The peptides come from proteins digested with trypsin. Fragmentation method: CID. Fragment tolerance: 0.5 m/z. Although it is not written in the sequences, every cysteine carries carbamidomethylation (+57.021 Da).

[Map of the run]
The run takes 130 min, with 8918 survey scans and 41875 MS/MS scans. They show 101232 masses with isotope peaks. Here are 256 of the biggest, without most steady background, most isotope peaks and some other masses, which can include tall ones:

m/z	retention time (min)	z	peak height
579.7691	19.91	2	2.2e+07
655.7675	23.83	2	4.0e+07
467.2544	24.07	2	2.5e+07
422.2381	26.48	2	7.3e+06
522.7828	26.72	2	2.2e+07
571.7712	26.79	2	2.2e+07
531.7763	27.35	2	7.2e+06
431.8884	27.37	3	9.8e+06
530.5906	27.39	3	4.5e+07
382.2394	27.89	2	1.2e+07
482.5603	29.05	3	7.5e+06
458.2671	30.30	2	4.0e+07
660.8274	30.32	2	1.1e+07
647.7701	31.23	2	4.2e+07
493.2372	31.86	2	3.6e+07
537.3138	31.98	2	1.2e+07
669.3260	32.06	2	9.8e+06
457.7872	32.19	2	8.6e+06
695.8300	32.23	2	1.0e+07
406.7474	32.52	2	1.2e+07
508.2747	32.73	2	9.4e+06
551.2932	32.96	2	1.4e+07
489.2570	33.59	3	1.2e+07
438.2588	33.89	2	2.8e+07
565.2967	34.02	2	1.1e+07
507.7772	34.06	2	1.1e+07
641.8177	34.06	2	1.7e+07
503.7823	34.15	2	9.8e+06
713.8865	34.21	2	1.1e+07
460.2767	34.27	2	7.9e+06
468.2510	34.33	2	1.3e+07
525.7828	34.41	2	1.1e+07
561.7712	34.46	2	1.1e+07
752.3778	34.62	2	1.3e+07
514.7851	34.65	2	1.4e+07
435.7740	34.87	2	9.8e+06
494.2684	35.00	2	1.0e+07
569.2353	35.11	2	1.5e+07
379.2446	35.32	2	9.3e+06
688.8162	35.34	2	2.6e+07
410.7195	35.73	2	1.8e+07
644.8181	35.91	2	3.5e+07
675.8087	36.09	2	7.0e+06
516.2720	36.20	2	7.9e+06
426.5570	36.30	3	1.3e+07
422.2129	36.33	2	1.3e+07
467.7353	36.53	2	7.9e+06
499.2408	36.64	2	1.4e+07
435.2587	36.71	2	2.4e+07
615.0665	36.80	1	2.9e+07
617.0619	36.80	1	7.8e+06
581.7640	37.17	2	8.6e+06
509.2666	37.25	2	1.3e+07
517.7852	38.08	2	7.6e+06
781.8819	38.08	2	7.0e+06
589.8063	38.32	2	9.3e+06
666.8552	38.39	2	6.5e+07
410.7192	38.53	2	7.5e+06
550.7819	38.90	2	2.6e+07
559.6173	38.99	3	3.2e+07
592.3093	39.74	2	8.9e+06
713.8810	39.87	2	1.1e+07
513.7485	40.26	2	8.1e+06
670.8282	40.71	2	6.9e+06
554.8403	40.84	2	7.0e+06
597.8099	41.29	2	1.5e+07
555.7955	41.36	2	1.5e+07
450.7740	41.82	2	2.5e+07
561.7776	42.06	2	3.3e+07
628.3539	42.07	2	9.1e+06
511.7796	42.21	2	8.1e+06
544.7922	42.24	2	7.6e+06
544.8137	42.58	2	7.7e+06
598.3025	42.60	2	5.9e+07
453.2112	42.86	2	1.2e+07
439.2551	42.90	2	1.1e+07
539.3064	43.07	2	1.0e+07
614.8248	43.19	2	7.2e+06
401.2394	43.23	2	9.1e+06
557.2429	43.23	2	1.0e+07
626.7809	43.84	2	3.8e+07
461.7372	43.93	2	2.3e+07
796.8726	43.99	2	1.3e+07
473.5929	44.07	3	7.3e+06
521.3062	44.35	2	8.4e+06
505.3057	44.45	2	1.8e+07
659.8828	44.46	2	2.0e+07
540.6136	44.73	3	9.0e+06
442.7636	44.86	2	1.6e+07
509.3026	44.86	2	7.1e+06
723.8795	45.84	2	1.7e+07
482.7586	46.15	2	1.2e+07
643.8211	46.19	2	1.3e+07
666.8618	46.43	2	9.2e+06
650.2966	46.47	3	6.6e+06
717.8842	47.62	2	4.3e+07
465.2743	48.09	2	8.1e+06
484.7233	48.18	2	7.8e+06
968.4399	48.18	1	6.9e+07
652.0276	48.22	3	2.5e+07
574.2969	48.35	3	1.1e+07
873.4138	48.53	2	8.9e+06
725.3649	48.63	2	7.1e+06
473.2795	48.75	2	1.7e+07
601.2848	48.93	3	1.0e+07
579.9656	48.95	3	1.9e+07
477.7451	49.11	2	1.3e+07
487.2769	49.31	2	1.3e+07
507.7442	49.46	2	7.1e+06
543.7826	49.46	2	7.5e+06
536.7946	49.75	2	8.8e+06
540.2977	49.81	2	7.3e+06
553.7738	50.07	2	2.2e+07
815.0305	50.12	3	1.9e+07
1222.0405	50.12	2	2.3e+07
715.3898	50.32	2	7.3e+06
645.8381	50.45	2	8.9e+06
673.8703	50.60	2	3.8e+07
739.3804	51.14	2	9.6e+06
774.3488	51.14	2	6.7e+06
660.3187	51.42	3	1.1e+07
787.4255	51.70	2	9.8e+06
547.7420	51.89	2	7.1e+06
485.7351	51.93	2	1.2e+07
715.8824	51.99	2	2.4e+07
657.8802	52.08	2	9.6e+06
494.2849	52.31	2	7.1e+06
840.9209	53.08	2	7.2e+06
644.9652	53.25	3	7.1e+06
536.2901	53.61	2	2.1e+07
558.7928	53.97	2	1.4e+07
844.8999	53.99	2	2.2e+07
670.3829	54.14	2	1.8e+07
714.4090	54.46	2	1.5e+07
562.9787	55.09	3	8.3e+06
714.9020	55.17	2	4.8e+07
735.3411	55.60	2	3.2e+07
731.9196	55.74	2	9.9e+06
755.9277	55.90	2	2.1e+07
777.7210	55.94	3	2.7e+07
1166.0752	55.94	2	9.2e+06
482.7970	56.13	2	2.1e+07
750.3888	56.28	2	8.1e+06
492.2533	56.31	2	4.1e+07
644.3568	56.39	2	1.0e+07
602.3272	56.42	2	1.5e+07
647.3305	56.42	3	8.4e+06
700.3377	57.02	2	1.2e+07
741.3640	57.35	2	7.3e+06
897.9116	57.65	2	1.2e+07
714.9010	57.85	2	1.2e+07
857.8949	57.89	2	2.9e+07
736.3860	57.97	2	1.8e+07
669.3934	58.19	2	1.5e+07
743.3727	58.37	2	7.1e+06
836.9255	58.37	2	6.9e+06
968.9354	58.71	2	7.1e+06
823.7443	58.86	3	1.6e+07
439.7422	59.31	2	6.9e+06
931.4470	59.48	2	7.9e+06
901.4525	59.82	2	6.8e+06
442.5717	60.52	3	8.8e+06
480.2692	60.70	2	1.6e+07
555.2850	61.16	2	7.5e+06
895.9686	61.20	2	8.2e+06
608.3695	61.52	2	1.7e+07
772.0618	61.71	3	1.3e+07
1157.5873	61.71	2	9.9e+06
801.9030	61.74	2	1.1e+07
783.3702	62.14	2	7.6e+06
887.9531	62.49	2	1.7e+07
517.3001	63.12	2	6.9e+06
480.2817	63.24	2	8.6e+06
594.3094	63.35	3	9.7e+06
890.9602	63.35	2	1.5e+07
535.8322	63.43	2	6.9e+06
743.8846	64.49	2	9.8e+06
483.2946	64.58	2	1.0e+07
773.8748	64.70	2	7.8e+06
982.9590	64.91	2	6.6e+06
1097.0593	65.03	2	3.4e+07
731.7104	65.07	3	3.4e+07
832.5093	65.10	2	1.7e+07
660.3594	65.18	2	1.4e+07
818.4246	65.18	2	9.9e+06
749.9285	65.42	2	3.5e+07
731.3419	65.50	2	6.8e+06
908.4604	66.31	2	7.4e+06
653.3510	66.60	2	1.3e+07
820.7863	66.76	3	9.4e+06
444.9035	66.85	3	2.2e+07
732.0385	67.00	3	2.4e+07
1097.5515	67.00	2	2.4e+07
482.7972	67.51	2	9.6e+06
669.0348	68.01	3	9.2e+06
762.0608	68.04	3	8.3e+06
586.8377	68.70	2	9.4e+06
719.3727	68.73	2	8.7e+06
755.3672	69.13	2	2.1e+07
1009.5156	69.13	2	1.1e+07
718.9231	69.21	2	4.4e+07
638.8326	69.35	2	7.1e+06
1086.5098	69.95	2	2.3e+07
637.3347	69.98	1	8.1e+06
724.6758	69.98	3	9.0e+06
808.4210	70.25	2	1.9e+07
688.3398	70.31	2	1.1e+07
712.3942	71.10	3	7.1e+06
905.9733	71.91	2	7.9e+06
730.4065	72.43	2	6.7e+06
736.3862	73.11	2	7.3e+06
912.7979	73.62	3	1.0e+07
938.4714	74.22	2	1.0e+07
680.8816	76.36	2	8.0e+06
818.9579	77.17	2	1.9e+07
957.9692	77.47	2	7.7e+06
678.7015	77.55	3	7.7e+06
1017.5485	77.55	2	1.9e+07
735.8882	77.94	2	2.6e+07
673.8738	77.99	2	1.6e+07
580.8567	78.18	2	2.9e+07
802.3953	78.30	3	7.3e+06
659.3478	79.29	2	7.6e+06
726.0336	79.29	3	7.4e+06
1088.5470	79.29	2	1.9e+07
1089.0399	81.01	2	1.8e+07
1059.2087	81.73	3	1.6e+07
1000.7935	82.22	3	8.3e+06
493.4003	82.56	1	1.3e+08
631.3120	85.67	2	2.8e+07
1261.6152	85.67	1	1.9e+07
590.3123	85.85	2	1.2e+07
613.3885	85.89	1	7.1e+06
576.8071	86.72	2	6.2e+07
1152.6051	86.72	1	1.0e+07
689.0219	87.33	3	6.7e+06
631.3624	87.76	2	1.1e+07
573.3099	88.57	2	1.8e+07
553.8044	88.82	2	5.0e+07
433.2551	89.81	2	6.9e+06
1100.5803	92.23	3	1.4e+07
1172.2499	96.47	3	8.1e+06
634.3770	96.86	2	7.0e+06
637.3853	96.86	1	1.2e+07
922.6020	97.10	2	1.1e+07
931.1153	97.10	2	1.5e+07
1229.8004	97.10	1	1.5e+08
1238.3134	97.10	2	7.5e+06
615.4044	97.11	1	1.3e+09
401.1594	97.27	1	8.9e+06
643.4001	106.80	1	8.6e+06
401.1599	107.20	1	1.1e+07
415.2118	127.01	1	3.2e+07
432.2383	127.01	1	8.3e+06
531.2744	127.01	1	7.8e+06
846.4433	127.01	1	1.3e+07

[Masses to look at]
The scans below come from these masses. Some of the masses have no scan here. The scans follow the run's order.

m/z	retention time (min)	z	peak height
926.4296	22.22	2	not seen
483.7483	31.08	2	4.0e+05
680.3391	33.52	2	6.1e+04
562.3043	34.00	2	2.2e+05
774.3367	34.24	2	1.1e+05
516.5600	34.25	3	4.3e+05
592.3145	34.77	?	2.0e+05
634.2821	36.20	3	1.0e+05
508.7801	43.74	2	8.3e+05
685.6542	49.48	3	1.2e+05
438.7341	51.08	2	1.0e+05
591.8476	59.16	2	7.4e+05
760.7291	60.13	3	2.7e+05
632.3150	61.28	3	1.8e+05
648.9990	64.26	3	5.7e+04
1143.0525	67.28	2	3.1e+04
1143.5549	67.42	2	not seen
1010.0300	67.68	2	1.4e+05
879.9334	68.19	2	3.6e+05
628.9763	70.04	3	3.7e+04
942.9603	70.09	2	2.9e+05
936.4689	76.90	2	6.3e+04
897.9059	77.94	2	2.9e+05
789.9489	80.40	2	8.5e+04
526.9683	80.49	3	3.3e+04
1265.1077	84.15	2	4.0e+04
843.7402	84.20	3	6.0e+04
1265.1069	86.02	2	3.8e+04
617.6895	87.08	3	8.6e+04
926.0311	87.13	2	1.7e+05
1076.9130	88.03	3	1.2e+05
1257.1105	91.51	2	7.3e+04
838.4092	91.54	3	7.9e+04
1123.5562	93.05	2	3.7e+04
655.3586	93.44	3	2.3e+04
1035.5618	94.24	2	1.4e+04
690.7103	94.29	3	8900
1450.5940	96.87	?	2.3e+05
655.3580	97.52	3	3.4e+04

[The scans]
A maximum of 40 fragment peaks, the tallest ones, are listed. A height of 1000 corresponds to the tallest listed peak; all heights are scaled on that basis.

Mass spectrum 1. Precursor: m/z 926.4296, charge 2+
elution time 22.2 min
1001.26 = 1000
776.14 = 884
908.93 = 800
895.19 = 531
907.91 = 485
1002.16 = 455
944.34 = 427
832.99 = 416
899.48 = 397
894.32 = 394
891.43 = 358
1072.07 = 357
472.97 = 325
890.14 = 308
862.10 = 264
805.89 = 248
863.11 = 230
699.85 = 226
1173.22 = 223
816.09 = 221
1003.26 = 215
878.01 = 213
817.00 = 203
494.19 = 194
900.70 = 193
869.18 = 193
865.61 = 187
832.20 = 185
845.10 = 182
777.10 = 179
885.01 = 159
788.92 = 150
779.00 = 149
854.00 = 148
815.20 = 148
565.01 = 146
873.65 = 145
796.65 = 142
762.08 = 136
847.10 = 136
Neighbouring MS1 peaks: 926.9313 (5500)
ID: TSGSGTSTTAGPAPNATAM(ox)R
How sure: 90%
Other candidates: none
Matched peaks: 472.97 b(6)-H2O | 494.19 y(4) | 565.01 y(5) | 762.08 b(9)-H2O | 776.14 y(7) | 777.10 y(7) M+1 | 832.20 y(18)++ | 847.10 y(8) | 890.14 b(11)-H2O | 907.91 b(11) | 944.34 y(9) | 1001.26 y(10) | 1002.16 y(10) M+1 | 1072.07 y(11) | 1173.22 b(14) or y(12)

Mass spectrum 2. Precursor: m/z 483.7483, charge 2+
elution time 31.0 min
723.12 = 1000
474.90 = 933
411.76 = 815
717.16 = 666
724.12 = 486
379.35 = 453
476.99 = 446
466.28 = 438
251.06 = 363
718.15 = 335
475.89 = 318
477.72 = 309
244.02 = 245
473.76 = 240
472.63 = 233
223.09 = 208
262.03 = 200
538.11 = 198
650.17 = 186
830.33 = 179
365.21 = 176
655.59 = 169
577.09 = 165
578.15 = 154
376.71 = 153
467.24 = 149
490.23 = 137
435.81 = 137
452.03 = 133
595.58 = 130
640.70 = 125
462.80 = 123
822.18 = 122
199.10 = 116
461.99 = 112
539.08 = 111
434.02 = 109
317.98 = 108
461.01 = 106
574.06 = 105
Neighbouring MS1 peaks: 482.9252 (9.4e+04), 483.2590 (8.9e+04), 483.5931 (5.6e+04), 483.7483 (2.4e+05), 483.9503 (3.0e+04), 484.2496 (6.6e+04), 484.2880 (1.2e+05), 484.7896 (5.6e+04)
ID: SGVGQYLDK
How sure: 45%
Other candidates: none
Matched peaks: 244.02 b(3) | 262.03 y(2) | 411.76 y(7)++ | 474.90 precursor-H2O++ | 538.11 y(4) | 574.06 b(6)-H2O | 723.12 y(6) | 724.12 y(6) M+1 | 822.18 y(7)

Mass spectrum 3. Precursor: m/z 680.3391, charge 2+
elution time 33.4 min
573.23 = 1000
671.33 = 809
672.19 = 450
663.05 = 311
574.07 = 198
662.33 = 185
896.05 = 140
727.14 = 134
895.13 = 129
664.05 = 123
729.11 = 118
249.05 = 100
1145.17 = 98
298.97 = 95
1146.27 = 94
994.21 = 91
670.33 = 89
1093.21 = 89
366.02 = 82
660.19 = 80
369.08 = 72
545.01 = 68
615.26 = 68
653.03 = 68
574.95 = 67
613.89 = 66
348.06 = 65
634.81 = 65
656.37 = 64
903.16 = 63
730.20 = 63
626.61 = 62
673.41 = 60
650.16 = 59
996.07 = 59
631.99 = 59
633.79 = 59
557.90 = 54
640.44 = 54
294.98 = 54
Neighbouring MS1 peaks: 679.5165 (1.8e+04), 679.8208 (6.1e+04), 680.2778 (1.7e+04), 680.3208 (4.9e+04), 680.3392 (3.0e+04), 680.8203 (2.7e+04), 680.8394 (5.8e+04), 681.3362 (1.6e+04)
ID: none found

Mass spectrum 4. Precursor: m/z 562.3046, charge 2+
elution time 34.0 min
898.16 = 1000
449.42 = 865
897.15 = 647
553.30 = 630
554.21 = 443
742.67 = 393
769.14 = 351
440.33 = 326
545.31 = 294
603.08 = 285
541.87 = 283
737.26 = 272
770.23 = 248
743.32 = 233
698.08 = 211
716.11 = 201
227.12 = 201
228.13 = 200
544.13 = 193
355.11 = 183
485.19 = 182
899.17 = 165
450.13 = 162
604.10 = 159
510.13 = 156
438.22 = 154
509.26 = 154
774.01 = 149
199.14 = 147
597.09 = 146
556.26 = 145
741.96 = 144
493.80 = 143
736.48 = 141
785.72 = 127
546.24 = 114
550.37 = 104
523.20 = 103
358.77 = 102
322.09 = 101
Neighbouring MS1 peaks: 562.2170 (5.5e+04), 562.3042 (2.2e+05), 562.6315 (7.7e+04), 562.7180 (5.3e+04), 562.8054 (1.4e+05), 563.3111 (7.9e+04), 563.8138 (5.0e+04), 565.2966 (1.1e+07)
ID: IIQATSFESK
How sure: 99%
Other candidates: none
Matched peaks: 199.14 a(2) | 227.12 b(2) | 355.11 b(3) | 449.42 y(8)++ | 509.26 b(5)-H2O | 510.13 y(4) | 553.30 precursor-H2O++ | 597.09 y(5) | 698.08 y(6) | 743.32 b(7)-H2O | 769.14 y(7) | 897.15 y(8)

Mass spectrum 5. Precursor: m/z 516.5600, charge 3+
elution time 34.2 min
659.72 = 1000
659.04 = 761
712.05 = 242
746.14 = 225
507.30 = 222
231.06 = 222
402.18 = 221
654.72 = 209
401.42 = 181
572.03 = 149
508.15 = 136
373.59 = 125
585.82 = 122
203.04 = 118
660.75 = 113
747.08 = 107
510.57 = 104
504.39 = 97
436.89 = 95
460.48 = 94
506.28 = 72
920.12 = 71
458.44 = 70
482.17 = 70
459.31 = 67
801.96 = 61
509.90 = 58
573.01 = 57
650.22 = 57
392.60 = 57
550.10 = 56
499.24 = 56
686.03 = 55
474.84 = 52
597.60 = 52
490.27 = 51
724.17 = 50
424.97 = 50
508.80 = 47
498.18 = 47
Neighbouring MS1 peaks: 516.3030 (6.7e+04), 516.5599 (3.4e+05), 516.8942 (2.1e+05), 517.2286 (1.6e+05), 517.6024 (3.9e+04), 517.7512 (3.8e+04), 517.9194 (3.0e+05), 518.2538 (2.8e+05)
ID: TEFGHDDPPEFEK
How sure: 90%
Other candidates: none
Matched peaks: 203.04 a(2) | 231.06 b(2) | 373.59 y(6)++ | 392.60 b(7)-H2O++ | 401.42 b(7)++ | 510.57 precursor-H2O+++ | 572.03 b(5) | 573.01 b(5) M+1 | 585.82 y(10)++ | 650.22 y(11)-H2O++ | 659.72 y(11)++ | 746.14 y(6) | 747.08 y(6) M+1 | 801.96 b(7)

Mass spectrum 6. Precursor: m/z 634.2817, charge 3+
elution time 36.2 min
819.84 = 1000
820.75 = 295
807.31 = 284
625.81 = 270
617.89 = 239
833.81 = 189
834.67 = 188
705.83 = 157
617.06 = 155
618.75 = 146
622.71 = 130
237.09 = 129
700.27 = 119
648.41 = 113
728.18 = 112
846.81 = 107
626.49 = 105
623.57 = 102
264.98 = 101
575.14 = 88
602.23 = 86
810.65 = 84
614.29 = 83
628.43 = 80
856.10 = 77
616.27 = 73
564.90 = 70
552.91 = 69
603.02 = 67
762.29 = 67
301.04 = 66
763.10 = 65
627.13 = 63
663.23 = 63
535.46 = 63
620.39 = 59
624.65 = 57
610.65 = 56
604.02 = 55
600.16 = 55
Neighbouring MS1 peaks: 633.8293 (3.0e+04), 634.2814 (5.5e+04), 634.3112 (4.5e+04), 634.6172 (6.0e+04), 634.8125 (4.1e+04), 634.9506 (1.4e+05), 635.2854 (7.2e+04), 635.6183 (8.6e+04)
ID: no reliable match

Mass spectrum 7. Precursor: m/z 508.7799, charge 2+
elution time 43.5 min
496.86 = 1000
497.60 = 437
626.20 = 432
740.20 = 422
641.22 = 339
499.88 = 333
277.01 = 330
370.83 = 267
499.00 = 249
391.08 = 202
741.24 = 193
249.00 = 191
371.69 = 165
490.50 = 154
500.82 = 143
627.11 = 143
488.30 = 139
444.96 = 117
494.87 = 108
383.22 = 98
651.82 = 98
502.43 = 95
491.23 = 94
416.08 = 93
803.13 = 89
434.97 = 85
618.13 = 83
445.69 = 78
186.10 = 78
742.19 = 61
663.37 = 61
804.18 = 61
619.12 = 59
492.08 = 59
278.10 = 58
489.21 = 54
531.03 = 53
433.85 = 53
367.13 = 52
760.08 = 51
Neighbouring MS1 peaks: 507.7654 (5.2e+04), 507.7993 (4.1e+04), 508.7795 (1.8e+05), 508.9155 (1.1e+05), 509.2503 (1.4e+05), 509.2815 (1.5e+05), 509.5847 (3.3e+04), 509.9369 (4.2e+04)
ID: FENPILQR
How sure: 75%
Other candidates: none
Matched peaks: 249.00 a(2) | 277.01 b(2) | 370.83 y(6)++ | 391.08 b(3) | 416.08 y(3) | 488.30 b(4) | 489.21 b(4) M+1 | 499.88 precursor-H2O++ | 626.20 y(5) | 627.11 y(5) M+1 | 740.20 y(6) | 741.24 y(6) M+1

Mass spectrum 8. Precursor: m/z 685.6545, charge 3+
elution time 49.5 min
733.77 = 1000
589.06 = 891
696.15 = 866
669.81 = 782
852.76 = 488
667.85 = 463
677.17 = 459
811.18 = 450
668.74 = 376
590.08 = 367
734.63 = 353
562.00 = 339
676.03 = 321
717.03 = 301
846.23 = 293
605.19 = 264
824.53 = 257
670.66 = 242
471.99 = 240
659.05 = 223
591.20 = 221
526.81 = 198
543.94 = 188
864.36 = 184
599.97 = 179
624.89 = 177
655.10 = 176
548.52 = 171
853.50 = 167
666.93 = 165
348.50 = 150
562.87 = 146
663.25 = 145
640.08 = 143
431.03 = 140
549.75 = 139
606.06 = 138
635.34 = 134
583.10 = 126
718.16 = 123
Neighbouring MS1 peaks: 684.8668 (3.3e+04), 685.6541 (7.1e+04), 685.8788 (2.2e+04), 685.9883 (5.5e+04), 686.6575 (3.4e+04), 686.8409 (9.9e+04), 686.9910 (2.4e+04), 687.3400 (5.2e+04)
ID: LGDDGKFEAYLEQPCNAK
How sure: 40%
Other candidates: none
Matched peaks: 548.52 b(10)++ | 562.00 y(9)++ | 589.06 y(5) | 590.08 y(5) M+1 | 605.19 b(11)++ | 669.81 b(12)++ | 717.03 y(6) | 718.16 y(6) M+1 | 733.77 b(13)++ | 846.23 y(7)

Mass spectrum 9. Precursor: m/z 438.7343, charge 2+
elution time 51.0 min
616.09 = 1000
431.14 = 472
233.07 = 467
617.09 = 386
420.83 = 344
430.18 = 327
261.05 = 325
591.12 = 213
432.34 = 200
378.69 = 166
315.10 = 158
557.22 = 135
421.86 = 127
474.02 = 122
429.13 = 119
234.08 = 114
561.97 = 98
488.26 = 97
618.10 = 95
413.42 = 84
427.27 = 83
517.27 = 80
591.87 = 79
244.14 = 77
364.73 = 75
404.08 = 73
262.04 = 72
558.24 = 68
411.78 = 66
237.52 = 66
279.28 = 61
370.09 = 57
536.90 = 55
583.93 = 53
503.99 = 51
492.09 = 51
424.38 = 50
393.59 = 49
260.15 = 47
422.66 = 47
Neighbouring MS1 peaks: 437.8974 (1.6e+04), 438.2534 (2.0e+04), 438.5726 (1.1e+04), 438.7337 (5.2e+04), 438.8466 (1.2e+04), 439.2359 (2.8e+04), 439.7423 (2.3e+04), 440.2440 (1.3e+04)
ID: no peptide assigned

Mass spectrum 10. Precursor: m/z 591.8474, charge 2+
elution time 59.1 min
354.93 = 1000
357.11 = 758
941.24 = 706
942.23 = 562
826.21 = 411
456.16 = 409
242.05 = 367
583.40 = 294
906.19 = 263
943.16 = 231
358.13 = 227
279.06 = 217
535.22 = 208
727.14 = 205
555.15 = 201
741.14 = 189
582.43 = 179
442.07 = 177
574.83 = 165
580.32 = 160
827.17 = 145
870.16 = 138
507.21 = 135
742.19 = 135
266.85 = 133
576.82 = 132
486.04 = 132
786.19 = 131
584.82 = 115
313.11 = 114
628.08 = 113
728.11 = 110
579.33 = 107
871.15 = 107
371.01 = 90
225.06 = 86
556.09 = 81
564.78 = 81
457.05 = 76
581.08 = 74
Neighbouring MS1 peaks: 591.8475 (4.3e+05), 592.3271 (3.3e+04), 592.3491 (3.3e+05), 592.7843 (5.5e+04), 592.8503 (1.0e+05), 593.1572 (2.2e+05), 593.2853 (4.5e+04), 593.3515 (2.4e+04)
ID: LQAEWVVPLK
How sure: 99%
Other candidates: none
Matched peaks: 225.06 b(2)-NH3 | 242.05 b(2) or y(2)-H2O | 313.11 b(3) | 357.11 y(3) | 358.13 y(3) M+1 | 371.01 y(6)++ | 442.07 b(4) | 456.16 y(4) | 457.05 y(4) M+1 | 535.22 y(9)++ | 555.15 y(5) | 556.09 y(5) M+1 | 628.08 b(5) | 727.14 b(6) | 728.11 b(6) M+1 | 741.14 y(6) | 826.21 b(7) | 827.17 b(7) M+1 | 870.16 y(7) | 906.19 b(8)-NH3 | 941.24 y(8)

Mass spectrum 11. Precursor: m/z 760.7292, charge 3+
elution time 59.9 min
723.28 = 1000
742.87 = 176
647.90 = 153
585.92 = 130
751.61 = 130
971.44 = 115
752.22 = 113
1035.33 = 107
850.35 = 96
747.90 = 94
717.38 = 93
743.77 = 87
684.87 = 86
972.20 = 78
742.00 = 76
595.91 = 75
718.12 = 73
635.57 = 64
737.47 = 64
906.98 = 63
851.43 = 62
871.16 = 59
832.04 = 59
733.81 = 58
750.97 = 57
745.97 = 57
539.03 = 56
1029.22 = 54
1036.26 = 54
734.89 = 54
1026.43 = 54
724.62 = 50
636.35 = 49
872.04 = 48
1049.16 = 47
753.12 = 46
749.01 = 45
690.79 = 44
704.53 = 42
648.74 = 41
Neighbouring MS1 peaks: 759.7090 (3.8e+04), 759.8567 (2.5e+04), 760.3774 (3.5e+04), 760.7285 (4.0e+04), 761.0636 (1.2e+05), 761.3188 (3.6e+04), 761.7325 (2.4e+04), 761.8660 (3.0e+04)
ID: IPQEITDALEPIKDNEEAVR
How sure: 90%
Other candidates: none
Matched peaks: 585.92 y(10)++ | 717.38 y(6) | 723.28 y(19)+++ | 742.87 y(13)++ | 850.35 y(15)++ or b(8)-H2O | 906.98 y(16)++ | 971.44 y(17)++ | 1035.33 y(18)++

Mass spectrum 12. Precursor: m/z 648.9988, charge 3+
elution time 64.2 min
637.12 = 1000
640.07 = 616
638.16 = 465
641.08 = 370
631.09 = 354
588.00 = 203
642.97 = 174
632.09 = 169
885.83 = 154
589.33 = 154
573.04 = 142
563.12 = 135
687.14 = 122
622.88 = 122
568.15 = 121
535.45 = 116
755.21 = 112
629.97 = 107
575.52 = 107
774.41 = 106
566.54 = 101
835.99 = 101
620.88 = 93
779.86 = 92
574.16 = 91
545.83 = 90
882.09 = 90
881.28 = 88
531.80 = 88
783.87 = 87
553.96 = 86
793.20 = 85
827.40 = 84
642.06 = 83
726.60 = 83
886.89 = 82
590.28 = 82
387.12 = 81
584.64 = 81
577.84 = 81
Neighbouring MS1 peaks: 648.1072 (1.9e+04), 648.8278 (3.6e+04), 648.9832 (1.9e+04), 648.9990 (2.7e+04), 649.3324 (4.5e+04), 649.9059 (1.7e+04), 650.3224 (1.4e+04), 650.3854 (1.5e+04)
ID: LEHLEEAFTTSNWIVR
How sure: 85%
Other candidates: none
Matched peaks: 387.12 y(3) | 573.04 y(4) | 642.97 precursor-H2O+++ | 687.14 y(5) | 726.60 y(12)++ | 774.41 y(6) or y(13)-H2O++ | 779.86 b(13)++ | 885.83 b(15)++

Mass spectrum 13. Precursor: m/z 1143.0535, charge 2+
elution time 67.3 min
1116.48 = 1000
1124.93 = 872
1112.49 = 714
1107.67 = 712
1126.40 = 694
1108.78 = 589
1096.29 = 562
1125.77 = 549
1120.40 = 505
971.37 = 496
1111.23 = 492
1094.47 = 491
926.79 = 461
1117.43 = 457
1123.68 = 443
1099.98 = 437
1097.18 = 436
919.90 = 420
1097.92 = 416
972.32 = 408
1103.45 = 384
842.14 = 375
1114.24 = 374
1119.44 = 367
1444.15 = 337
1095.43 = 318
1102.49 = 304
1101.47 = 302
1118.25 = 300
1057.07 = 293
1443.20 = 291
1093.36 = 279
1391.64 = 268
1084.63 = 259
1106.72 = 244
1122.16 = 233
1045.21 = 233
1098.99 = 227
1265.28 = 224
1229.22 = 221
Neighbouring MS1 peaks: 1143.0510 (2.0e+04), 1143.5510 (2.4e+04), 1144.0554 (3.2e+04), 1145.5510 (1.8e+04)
ID: LGFDEAFNYKEEPDLDAALK
How sure: 90%
Other candidates: none
Matched peaks: 971.37 y(9) | 1391.64 y(12)

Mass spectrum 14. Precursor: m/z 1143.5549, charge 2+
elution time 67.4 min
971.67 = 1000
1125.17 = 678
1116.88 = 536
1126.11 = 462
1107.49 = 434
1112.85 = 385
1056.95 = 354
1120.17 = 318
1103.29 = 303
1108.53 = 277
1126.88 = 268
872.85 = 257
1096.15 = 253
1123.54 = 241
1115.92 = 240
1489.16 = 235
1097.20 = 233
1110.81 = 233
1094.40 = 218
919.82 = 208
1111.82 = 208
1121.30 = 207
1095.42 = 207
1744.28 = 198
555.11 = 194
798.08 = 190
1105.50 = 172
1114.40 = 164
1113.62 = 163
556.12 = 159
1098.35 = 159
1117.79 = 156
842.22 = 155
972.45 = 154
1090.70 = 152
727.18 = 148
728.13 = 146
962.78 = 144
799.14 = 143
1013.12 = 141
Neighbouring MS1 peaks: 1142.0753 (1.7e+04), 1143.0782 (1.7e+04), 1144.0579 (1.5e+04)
ID: LGFDEAFNYKEEPDLDAALK via the M+1 peak
How sure: 50%
Other candidates: none
Matched peaks: 842.22 y(8) | 971.67 y(9)

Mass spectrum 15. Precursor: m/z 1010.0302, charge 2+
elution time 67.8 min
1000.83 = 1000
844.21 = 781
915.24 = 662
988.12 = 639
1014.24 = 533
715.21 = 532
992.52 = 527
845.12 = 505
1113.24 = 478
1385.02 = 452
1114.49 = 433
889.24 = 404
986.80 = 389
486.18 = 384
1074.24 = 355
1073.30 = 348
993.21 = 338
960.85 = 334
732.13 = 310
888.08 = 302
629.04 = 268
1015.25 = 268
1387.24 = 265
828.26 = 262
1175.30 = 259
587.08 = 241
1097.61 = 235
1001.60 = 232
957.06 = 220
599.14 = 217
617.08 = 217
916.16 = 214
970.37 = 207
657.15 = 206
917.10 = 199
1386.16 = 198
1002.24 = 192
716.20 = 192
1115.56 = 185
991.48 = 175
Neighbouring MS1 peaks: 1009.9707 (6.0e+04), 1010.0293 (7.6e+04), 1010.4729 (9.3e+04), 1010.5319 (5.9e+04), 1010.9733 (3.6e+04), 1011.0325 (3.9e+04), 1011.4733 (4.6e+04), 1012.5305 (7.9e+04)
ID: no confident match

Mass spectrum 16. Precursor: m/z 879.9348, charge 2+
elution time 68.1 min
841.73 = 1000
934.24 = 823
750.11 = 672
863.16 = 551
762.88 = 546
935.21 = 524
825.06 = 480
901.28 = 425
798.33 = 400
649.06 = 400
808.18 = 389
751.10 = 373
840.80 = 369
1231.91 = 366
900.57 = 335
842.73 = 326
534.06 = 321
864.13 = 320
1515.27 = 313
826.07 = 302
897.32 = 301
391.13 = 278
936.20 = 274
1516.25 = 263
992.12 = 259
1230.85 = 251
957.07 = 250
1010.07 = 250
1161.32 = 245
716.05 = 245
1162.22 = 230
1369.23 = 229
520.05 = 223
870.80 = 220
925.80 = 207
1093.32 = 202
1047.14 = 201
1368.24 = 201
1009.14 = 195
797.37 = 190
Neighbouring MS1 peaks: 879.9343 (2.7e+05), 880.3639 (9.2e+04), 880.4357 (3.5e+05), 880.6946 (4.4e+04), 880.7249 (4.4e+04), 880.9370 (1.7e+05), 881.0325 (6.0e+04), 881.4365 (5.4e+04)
ID: SFYEANLALTEEFPK
How sure: 99%
Other candidates: none
Matched peaks: 391.13 y(3) | 520.05 y(4) | 649.06 y(5) | 750.11 y(6) | 751.10 y(6) M+1 | 762.88 y(13)++ | 825.06 b(7) | 826.07 b(7) M+1 | 863.16 y(7) | 864.13 y(7) M+1 | 870.80 precursor-H2O++ | 934.24 y(8) | 935.21 y(8) M+1 | 992.12 b(9)-NH3 | 1009.14 b(9) | 1047.14 y(9) | 1093.32 b(10)-NH3 | 1161.32 y(10) | 1368.24 b(12) | 1515.27 b(13) | 1516.25 b(13) M+1

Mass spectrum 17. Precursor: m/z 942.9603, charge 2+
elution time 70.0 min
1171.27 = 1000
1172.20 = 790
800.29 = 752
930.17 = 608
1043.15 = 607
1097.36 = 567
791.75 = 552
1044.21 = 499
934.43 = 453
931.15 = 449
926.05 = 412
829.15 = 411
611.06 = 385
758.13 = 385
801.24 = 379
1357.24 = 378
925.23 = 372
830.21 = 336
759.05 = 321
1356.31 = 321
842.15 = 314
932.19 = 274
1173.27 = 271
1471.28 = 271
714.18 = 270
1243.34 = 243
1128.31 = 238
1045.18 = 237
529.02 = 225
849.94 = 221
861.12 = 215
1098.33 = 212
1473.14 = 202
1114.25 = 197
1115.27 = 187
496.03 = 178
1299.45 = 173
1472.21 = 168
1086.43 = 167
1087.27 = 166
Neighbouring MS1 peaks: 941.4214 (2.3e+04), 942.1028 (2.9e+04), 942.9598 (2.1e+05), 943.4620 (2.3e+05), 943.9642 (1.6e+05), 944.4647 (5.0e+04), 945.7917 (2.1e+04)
ID: WVQDGGAGALTAFDFTTK
How sure: 99%
Other candidates: none
Matched peaks: 496.03 y(4) | 529.02 b(4) | 611.06 y(5) | 714.18 b(7) | 758.13 y(6) | 800.29 y(16)++ | 829.15 y(7) | 842.15 b(9) | 849.94 y(17)++ | 930.17 y(8) | 931.15 y(8) M+1 | 1043.15 y(9) | 1044.21 y(9) M+1 | 1114.25 y(10) | 1171.27 y(11) | 1172.20 y(11) M+1 | 1299.45 y(13) | 1356.31 y(14) | 1471.28 y(15) | 1472.21 y(15) M+1

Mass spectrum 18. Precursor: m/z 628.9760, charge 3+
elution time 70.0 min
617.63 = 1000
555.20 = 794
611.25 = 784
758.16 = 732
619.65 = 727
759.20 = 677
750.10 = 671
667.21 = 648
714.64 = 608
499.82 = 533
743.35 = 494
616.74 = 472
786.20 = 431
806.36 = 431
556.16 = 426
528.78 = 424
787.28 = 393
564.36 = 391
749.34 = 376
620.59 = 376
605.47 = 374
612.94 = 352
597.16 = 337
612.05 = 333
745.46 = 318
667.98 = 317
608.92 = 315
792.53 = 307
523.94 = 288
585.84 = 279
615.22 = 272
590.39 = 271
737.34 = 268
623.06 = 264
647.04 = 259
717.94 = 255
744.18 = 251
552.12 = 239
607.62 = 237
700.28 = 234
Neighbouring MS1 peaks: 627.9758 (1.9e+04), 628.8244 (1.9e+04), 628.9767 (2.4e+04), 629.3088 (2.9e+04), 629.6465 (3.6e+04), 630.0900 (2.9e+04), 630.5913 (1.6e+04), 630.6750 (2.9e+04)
ID: WVQDGGAGALTAFDFTTK
How sure: 90%
Other candidates: none
Matched peaks: 528.78 b(11)++ | 564.36 b(12)++ | 611.25 y(5) | 612.05 y(5) M+1 | 615.22 a(6) | 623.06 precursor-H2O+++ | 758.16 y(6)

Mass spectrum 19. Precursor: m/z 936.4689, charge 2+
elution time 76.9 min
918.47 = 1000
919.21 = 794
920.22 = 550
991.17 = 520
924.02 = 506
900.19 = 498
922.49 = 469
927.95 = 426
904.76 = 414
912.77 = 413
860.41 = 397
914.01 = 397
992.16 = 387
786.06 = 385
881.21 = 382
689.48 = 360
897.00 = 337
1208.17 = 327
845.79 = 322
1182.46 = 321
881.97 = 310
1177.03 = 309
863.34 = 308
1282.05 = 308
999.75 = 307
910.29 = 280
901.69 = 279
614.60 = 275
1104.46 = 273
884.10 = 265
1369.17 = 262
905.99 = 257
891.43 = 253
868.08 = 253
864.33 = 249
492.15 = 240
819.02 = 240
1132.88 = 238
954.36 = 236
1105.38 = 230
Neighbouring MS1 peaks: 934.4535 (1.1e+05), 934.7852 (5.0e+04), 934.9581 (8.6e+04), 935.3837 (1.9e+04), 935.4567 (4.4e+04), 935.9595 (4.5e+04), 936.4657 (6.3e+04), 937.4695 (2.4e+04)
ID: GEFGITYLATDLVTDEK
How sure: 90%
Other candidates: none
Matched peaks: 492.15 y(4) | 819.02 y(7) | 881.21 b(8) | 991.17 y(9) | 992.16 y(9) M+1 | 1104.46 y(10) | 1105.38 y(10) M+1

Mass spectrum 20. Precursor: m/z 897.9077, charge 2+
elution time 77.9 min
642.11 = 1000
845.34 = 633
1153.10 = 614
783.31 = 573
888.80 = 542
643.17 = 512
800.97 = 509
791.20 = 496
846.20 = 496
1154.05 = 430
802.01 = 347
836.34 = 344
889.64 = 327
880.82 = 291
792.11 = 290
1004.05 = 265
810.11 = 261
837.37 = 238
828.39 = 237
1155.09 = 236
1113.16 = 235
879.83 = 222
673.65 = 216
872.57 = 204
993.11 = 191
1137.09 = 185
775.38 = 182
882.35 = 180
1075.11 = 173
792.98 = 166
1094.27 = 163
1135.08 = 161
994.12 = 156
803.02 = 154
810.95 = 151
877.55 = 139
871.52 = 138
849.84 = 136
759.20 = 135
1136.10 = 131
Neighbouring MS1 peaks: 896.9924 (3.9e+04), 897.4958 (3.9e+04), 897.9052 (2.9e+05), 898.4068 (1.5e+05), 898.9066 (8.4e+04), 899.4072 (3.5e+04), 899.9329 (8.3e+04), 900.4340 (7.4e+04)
ID: DILACFADSCPPGTLAS
How sure: 90%
Other candidates: none
Matched peaks: 642.11 y(7) | 643.17 y(7) M+1 | 791.20 b(7) | 792.11 b(7) M+1 | 888.80 precursor-H2O++ | 993.11 b(9) | 1004.05 y(10) | 1075.11 y(11) | 1135.08 b(10)-H2O | 1136.10 b(10)-H2O M+1 | 1153.10 b(10) | 1154.05 b(10) M+1

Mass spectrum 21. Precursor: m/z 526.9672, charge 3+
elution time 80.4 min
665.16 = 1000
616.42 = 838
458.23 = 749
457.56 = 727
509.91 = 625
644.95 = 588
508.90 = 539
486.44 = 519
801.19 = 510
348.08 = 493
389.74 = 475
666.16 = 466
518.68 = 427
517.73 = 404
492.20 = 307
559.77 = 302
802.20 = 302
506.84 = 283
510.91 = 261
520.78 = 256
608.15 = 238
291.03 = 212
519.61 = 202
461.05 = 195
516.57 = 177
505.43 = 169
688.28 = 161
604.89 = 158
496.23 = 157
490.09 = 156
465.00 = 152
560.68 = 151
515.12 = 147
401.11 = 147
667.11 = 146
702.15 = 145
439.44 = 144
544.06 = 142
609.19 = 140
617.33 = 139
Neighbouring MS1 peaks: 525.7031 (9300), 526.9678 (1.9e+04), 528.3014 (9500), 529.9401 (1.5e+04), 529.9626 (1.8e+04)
ID: YPLAVTGVLGFIGSGK
How sure: 99%
Other candidates: none
Matched peaks: 291.03 y(3) | 348.08 y(4) | 389.74 y(8)++ | 401.11 b(8)++ | 458.23 b(9)++ | 461.05 y(5) | 486.44 b(10)++ | 518.68 y(11)++ | 520.78 precursor-H2O+++ | 544.06 b(5) | 559.77 b(11)++ | 608.15 y(6) | 616.42 b(12)++ | 644.95 b(13)++ | 665.16 y(7) | 666.16 y(7) M+1 | 688.28 b(14)++ | 702.15 b(7) | 801.19 b(8) | 802.20 b(8) M+1

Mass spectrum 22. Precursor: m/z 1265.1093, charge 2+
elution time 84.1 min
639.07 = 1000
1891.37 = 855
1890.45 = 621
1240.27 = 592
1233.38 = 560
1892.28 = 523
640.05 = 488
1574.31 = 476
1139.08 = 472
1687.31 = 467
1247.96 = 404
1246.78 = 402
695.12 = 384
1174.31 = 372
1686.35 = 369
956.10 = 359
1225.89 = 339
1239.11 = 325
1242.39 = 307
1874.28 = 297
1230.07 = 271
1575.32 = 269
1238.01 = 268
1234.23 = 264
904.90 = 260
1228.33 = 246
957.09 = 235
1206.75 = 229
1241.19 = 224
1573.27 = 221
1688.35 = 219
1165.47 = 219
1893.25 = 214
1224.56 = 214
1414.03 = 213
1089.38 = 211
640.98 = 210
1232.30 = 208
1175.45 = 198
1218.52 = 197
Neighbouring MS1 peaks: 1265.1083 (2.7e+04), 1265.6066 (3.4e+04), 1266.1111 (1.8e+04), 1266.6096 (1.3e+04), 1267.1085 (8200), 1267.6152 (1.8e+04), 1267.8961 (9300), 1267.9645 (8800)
ID: IEHTDVPLSFYTGILGM(ox)PGMTAY
How sure: 50%
Other candidates: none
Matched peaks: 639.07 y(6) | 640.05 y(6) M+1 | 695.12 b(6) | 956.10 y(9) | 957.09 y(9) M+1 | 1139.08 b(21)++ or b(10) | 1174.31 b(22)++

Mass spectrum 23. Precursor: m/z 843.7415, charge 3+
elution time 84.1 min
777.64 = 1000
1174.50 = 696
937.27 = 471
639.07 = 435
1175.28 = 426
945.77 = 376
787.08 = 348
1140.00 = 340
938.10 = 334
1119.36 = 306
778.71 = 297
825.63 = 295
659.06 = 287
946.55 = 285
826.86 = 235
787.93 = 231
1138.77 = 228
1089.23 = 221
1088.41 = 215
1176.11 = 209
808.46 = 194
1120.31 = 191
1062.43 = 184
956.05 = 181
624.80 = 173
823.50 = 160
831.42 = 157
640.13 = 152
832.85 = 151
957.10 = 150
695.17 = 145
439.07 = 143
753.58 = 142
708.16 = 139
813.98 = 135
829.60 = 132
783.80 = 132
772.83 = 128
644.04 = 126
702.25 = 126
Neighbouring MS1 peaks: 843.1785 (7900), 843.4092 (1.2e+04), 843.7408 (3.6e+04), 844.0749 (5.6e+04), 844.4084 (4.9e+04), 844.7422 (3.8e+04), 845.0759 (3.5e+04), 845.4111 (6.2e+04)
ID: IEHTDVPLSFYTGILGM(ox)PGMTAY
How sure: 85%
Other candidates: none
Matched peaks: 639.07 y(6) | 640.13 y(6) M+1 | 695.17 b(6) | 702.25 b(12)++ | 787.08 b(14)++ | 945.77 b(17)++ | 956.05 y(9) | 1088.41 b(20)++ | 1138.77 b(21)++ | 1174.50 b(22)++

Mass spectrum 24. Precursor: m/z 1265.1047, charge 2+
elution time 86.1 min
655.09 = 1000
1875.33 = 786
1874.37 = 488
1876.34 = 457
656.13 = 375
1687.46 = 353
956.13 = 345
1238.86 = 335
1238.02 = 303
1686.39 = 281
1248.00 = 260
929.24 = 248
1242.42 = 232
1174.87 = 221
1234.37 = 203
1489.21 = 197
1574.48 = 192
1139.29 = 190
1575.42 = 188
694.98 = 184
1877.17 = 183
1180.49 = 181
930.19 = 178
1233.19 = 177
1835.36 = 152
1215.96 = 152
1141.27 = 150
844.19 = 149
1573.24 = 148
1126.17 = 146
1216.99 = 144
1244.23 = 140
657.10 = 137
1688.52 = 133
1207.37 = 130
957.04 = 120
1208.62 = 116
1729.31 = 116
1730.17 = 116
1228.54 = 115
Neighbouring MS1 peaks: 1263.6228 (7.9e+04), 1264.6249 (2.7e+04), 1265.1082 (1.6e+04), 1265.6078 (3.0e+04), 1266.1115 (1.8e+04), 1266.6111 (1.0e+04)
ID: IEHTDVPLSFYTGILGMPGM(ox)TAY
How sure: 70%
Other candidates: none
Matched peaks: 655.09 y(6) | 656.13 y(6) M+1 | 694.98 b(6) | 956.13 y(9) | 957.04 y(9) M+1 | 1126.17 y(11) | 1139.29 b(10) | 1686.39 b(15) | 1687.46 b(15) M+1

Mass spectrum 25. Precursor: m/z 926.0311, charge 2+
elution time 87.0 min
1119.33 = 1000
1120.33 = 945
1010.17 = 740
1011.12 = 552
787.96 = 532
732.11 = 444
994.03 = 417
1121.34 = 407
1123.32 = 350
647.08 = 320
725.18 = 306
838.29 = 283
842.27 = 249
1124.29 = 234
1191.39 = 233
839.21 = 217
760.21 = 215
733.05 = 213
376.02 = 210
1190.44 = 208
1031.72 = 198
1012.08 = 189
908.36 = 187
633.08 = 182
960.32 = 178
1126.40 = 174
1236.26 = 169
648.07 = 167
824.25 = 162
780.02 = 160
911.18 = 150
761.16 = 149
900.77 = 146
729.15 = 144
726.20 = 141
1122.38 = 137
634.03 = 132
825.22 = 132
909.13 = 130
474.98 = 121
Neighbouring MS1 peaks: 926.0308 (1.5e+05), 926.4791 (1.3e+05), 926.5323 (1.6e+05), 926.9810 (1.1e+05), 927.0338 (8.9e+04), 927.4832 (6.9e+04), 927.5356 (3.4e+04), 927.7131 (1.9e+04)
ID: VPYDWAPAILPVQILR
How sure: 90%
Other candidates: none
Matched peaks: 474.98 b(4) | 633.08 a(5) | 725.18 y(6) | 726.20 y(6) M+1 | 732.11 b(6) | 733.05 b(6) M+1 | 838.29 y(7) | 1119.33 y(10) | 1126.40 b(10) | 1190.44 y(11)

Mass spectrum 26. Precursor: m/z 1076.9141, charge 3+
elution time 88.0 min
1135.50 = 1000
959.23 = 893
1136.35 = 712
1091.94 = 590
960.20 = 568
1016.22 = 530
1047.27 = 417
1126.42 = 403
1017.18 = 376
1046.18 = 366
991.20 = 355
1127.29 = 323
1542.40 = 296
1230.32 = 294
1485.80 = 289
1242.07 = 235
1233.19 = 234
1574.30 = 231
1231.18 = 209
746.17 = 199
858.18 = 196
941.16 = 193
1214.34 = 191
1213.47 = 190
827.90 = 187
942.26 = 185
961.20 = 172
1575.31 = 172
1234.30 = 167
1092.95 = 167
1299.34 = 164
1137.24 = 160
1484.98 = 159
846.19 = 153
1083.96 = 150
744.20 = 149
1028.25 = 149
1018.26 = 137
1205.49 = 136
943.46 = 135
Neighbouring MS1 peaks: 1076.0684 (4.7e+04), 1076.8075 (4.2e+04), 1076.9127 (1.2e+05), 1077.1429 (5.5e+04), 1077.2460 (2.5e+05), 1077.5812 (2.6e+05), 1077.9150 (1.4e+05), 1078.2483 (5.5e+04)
ID: LALYTALGGVSPSACLPITIDVGTNNEQLLK
How sure: 90%
Other candidates: none
Matched peaks: 744.20 y(6) | 746.17 b(7) | 827.90 y(15)++ | 858.18 y(7) | 941.16 y(8)-H2O or b(10)-H2O | 959.23 y(8) or b(10) | 1016.22 y(9) | 1017.18 y(9) M+1 | 1028.25 b(11)-H2O | 1046.18 b(11) | 1091.94 y(20)++ | 1126.42 b(23)-H2O++ or y(21)-H2O++ | 1135.50 y(21)++ or b(23)++ | 1213.47 y(23)++ | 1230.32 y(11) | 1231.18 y(11) M+1 | 1242.07 y(24)++ | 1484.98 b(29)++

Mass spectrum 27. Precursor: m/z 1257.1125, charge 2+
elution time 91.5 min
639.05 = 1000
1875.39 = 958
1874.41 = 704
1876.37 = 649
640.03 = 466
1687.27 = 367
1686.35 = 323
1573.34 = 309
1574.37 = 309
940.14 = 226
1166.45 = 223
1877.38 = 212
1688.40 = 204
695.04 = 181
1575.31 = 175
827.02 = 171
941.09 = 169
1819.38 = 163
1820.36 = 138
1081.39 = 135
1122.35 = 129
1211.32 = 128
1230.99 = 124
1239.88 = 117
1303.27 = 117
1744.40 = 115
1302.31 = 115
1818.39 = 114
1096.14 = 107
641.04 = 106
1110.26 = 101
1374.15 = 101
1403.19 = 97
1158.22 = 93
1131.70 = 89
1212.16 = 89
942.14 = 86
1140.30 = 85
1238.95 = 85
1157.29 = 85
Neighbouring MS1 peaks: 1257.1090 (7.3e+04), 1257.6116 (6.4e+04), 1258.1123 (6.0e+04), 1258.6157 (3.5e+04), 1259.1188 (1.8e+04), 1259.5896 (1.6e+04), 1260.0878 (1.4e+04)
Relative to scan 23, the neutral mass is about 15.99 Da lighter. Recurring here: that scan's b(6) and y(6). Shifted by that mass, divided by the ion's charge: scan 23's b(22)++ to 1166.45, y(9) to 940.14.
ID: IEHTDVPLSFYTGILGMPGMTAY
How sure: 90%
Other candidates: none
Matched peaks: 639.05 y(6) | 640.03 y(6) M+1 | 695.04 b(6) | 827.02 y(8) | 940.14 y(9) | 941.09 y(9) M+1 | 1110.26 y(11) | 1166.45 b(22)++ | 1211.32 y(12) | 1212.16 y(12) M+1 | 1302.31 b(11) | 1303.27 b(11) M+1 | 1374.15 y(13) | 1403.19 b(12) | 1573.34 b(14) | 1574.37 b(14) M+1 | 1818.39 y(17)

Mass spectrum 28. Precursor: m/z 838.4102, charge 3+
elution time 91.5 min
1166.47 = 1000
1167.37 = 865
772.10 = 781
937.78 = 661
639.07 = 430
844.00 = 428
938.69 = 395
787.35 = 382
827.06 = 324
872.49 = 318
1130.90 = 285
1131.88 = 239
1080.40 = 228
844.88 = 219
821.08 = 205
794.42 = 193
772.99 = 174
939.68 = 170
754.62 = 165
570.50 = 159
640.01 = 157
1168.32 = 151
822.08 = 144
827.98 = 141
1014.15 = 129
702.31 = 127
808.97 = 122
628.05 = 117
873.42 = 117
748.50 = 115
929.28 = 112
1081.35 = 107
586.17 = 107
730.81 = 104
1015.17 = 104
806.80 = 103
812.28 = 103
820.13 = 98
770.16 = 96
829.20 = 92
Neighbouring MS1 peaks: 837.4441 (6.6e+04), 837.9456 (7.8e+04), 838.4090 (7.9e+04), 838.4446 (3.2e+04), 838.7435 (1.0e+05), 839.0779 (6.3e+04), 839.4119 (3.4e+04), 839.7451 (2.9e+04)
Same neutral mass as scan 27, in a different charge state and at about the same time. Shared peaks include scan 27's b(22)++, y(6) and y(8).
ID: IEHTDVPLSFYTGILGMPGMTAY
How sure: 99%
Other candidates: none
Matched peaks: 570.50 b(10)++ | 639.07 y(6) | 640.01 y(6) M+1 | 702.31 b(12)++ | 730.81 b(13)++ | 770.16 y(7) | 787.35 b(14)++ | 827.06 y(8) | 827.98 y(8) M+1 | 844.00 b(15)++ | 872.49 b(16)++ | 937.78 b(17)++ | 1080.40 b(20)++ | 1130.90 b(21)++ | 1166.47 b(22)++

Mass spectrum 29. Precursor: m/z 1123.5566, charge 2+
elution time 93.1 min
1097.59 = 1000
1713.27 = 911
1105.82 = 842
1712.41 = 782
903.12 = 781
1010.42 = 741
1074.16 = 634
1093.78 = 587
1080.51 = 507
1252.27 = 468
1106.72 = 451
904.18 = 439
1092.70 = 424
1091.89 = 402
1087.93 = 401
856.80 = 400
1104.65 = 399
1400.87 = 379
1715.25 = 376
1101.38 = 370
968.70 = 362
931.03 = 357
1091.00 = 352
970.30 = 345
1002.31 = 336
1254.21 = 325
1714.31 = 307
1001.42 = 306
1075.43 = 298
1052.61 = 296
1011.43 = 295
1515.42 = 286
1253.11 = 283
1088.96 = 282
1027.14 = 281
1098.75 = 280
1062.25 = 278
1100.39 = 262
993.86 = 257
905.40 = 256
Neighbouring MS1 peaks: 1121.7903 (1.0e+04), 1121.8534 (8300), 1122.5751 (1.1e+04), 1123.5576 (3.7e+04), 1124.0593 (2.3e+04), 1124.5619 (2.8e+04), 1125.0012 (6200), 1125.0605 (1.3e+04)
ID: LLCFPESFSYVGDLLGDSVK
How sure: 90%
Other candidates: none
Matched peaks: 856.80 y(16)++ | 903.12 y(9) | 904.18 y(9) M+1 | 1002.31 y(10) | 1010.42 y(18)++ | 1252.27 y(12) | 1253.11 y(12) M+1 | 1515.42 b(13) | 1712.41 y(16) | 1713.27 y(16) M+1

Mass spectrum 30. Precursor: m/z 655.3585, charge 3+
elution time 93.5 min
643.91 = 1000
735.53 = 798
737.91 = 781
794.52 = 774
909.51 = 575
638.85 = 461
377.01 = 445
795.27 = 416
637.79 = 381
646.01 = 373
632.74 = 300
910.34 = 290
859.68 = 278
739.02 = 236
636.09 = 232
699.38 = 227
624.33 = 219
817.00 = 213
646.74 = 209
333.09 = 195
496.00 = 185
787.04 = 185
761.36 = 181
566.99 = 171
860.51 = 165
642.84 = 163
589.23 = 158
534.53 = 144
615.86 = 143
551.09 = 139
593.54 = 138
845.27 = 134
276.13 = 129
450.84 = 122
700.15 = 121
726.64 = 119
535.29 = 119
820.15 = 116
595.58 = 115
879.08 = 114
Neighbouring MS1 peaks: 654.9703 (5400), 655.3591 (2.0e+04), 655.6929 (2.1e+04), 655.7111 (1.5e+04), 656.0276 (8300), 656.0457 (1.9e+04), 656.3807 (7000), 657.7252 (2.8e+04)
ID: VLM(ox)ENLAIEAFQVLMVK
How sure: 60%
Other candidates: none
Matched peaks: 377.01 y(3) | 450.84 b(8)++ | 551.09 b(10)++ | 589.23 y(5) or y(10)++ | 624.33 b(11)++ | 699.38 b(6)-NH3 or y(6)-H2O | 737.91 b(13)++ | 794.52 b(14)++ | 909.51 b(16)++

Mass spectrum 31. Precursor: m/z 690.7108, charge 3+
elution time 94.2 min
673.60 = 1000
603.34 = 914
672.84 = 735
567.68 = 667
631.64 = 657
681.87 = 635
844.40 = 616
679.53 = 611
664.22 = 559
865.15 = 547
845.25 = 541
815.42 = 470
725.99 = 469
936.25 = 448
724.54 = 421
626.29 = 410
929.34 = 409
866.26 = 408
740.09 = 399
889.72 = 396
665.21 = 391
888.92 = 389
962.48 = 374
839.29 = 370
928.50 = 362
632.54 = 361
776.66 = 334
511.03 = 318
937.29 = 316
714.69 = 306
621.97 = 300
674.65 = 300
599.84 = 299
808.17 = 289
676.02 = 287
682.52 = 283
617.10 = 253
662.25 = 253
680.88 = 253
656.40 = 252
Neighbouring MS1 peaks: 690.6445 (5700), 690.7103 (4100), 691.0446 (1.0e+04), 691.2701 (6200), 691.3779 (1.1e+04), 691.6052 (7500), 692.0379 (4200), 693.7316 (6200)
ID: GGPVAANINNLLAGWTQVFK
How sure: 90%
Other candidates: none
Matched peaks: 511.03 b(11)++ | 567.68 b(12)++ | 603.34 b(13)++ | 631.64 b(14)++ | 662.25 b(8)-H2O | 808.17 y(6) | 839.29 b(17)++ | 865.15 y(7) | 888.92 b(18)++ | 936.25 y(8) | 937.29 y(8) M+1 | 962.48 b(19)++

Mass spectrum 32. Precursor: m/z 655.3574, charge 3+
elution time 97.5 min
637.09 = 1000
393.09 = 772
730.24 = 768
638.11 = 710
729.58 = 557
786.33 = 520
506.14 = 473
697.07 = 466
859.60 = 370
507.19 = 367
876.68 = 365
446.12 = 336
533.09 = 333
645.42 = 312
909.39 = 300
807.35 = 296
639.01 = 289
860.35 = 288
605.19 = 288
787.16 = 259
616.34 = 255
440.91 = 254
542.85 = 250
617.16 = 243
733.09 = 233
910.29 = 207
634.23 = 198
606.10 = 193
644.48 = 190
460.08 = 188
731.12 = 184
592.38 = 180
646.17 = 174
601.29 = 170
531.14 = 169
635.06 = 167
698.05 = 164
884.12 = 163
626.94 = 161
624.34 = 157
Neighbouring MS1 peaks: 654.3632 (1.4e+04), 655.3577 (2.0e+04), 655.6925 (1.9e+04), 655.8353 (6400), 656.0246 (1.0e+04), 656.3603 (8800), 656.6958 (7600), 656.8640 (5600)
ID: VLMENLAIEAFQVLM(ox)VK
How sure: 90%
Other candidates: none
Matched peaks: 393.09 y(3) | 440.91 y(7)++ | 506.14 y(4) | 542.85 b(10)++ | 605.19 y(5) | 616.34 b(11)++ | 730.24 b(13)++ | 786.33 b(14)++ | 859.60 b(15)++ | 876.68 y(15)++ | 909.39 b(16)++

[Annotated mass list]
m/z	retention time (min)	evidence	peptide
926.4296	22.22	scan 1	TSGSGTSTTAGPAPNATAM(ox)R
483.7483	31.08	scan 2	SGVGQYLDK (only a guess)
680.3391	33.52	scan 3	unknown
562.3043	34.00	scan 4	IIQATSFESK
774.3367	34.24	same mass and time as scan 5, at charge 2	TEFGHDDPPEFEK
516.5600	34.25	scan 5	TEFGHDDPPEFEK
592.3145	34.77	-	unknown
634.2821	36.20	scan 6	unknown
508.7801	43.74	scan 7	FENPILQR (uncertain)
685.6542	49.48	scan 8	LGDDGKFEAYLEQPCNAK (only a guess)
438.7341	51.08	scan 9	unknown
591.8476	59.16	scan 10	LQAEWVVPLK
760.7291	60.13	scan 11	IPQEITDALEPIKDNEEAVR
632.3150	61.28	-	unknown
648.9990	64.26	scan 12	LEHLEEAFTTSNWIVR
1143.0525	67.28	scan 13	LGFDEAFNYKEEPDLDAALK
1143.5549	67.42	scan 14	LGFDEAFNYKEEPDLDAALK via the M+1 peak (uncertain)
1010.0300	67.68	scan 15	unknown
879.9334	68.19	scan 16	SFYEANLALTEEFPK
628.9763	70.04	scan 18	WVQDGGAGALTAFDFTTK
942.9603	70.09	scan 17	WVQDGGAGALTAFDFTTK
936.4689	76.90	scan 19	GEFGITYLATDLVTDEK
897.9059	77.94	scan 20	DILACFADSCPPGTLAS
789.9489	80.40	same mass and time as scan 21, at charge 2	YPLAVTGVLGFIGSGK
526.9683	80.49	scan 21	YPLAVTGVLGFIGSGK
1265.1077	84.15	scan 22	IEHTDVPLSFYTGILGM(ox)PGMTAY (only a guess)
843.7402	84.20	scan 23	IEHTDVPLSFYTGILGM(ox)PGMTAY
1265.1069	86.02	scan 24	IEHTDVPLSFYTGILGMPGM(ox)TAY (uncertain)
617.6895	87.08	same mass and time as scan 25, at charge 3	VPYDWAPAILPVQILR
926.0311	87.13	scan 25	VPYDWAPAILPVQILR
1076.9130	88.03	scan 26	LALYTALGGVSPSACLPITIDVGTNNEQLLK
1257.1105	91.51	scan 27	IEHTDVPLSFYTGILGMPGMTAY
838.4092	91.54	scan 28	IEHTDVPLSFYTGILGMPGMTAY
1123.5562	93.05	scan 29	LLCFPESFSYVGDLLGDSVK
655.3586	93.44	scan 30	VLM(ox)ENLAIEAFQVLMVK (uncertain)
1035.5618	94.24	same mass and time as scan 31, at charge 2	GGPVAANINNLLAGWTQVFK
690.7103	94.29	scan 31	GGPVAANINNLLAGWTQVFK
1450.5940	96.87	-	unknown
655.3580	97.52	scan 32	VLMENLAIEAFQVLM(ox)VK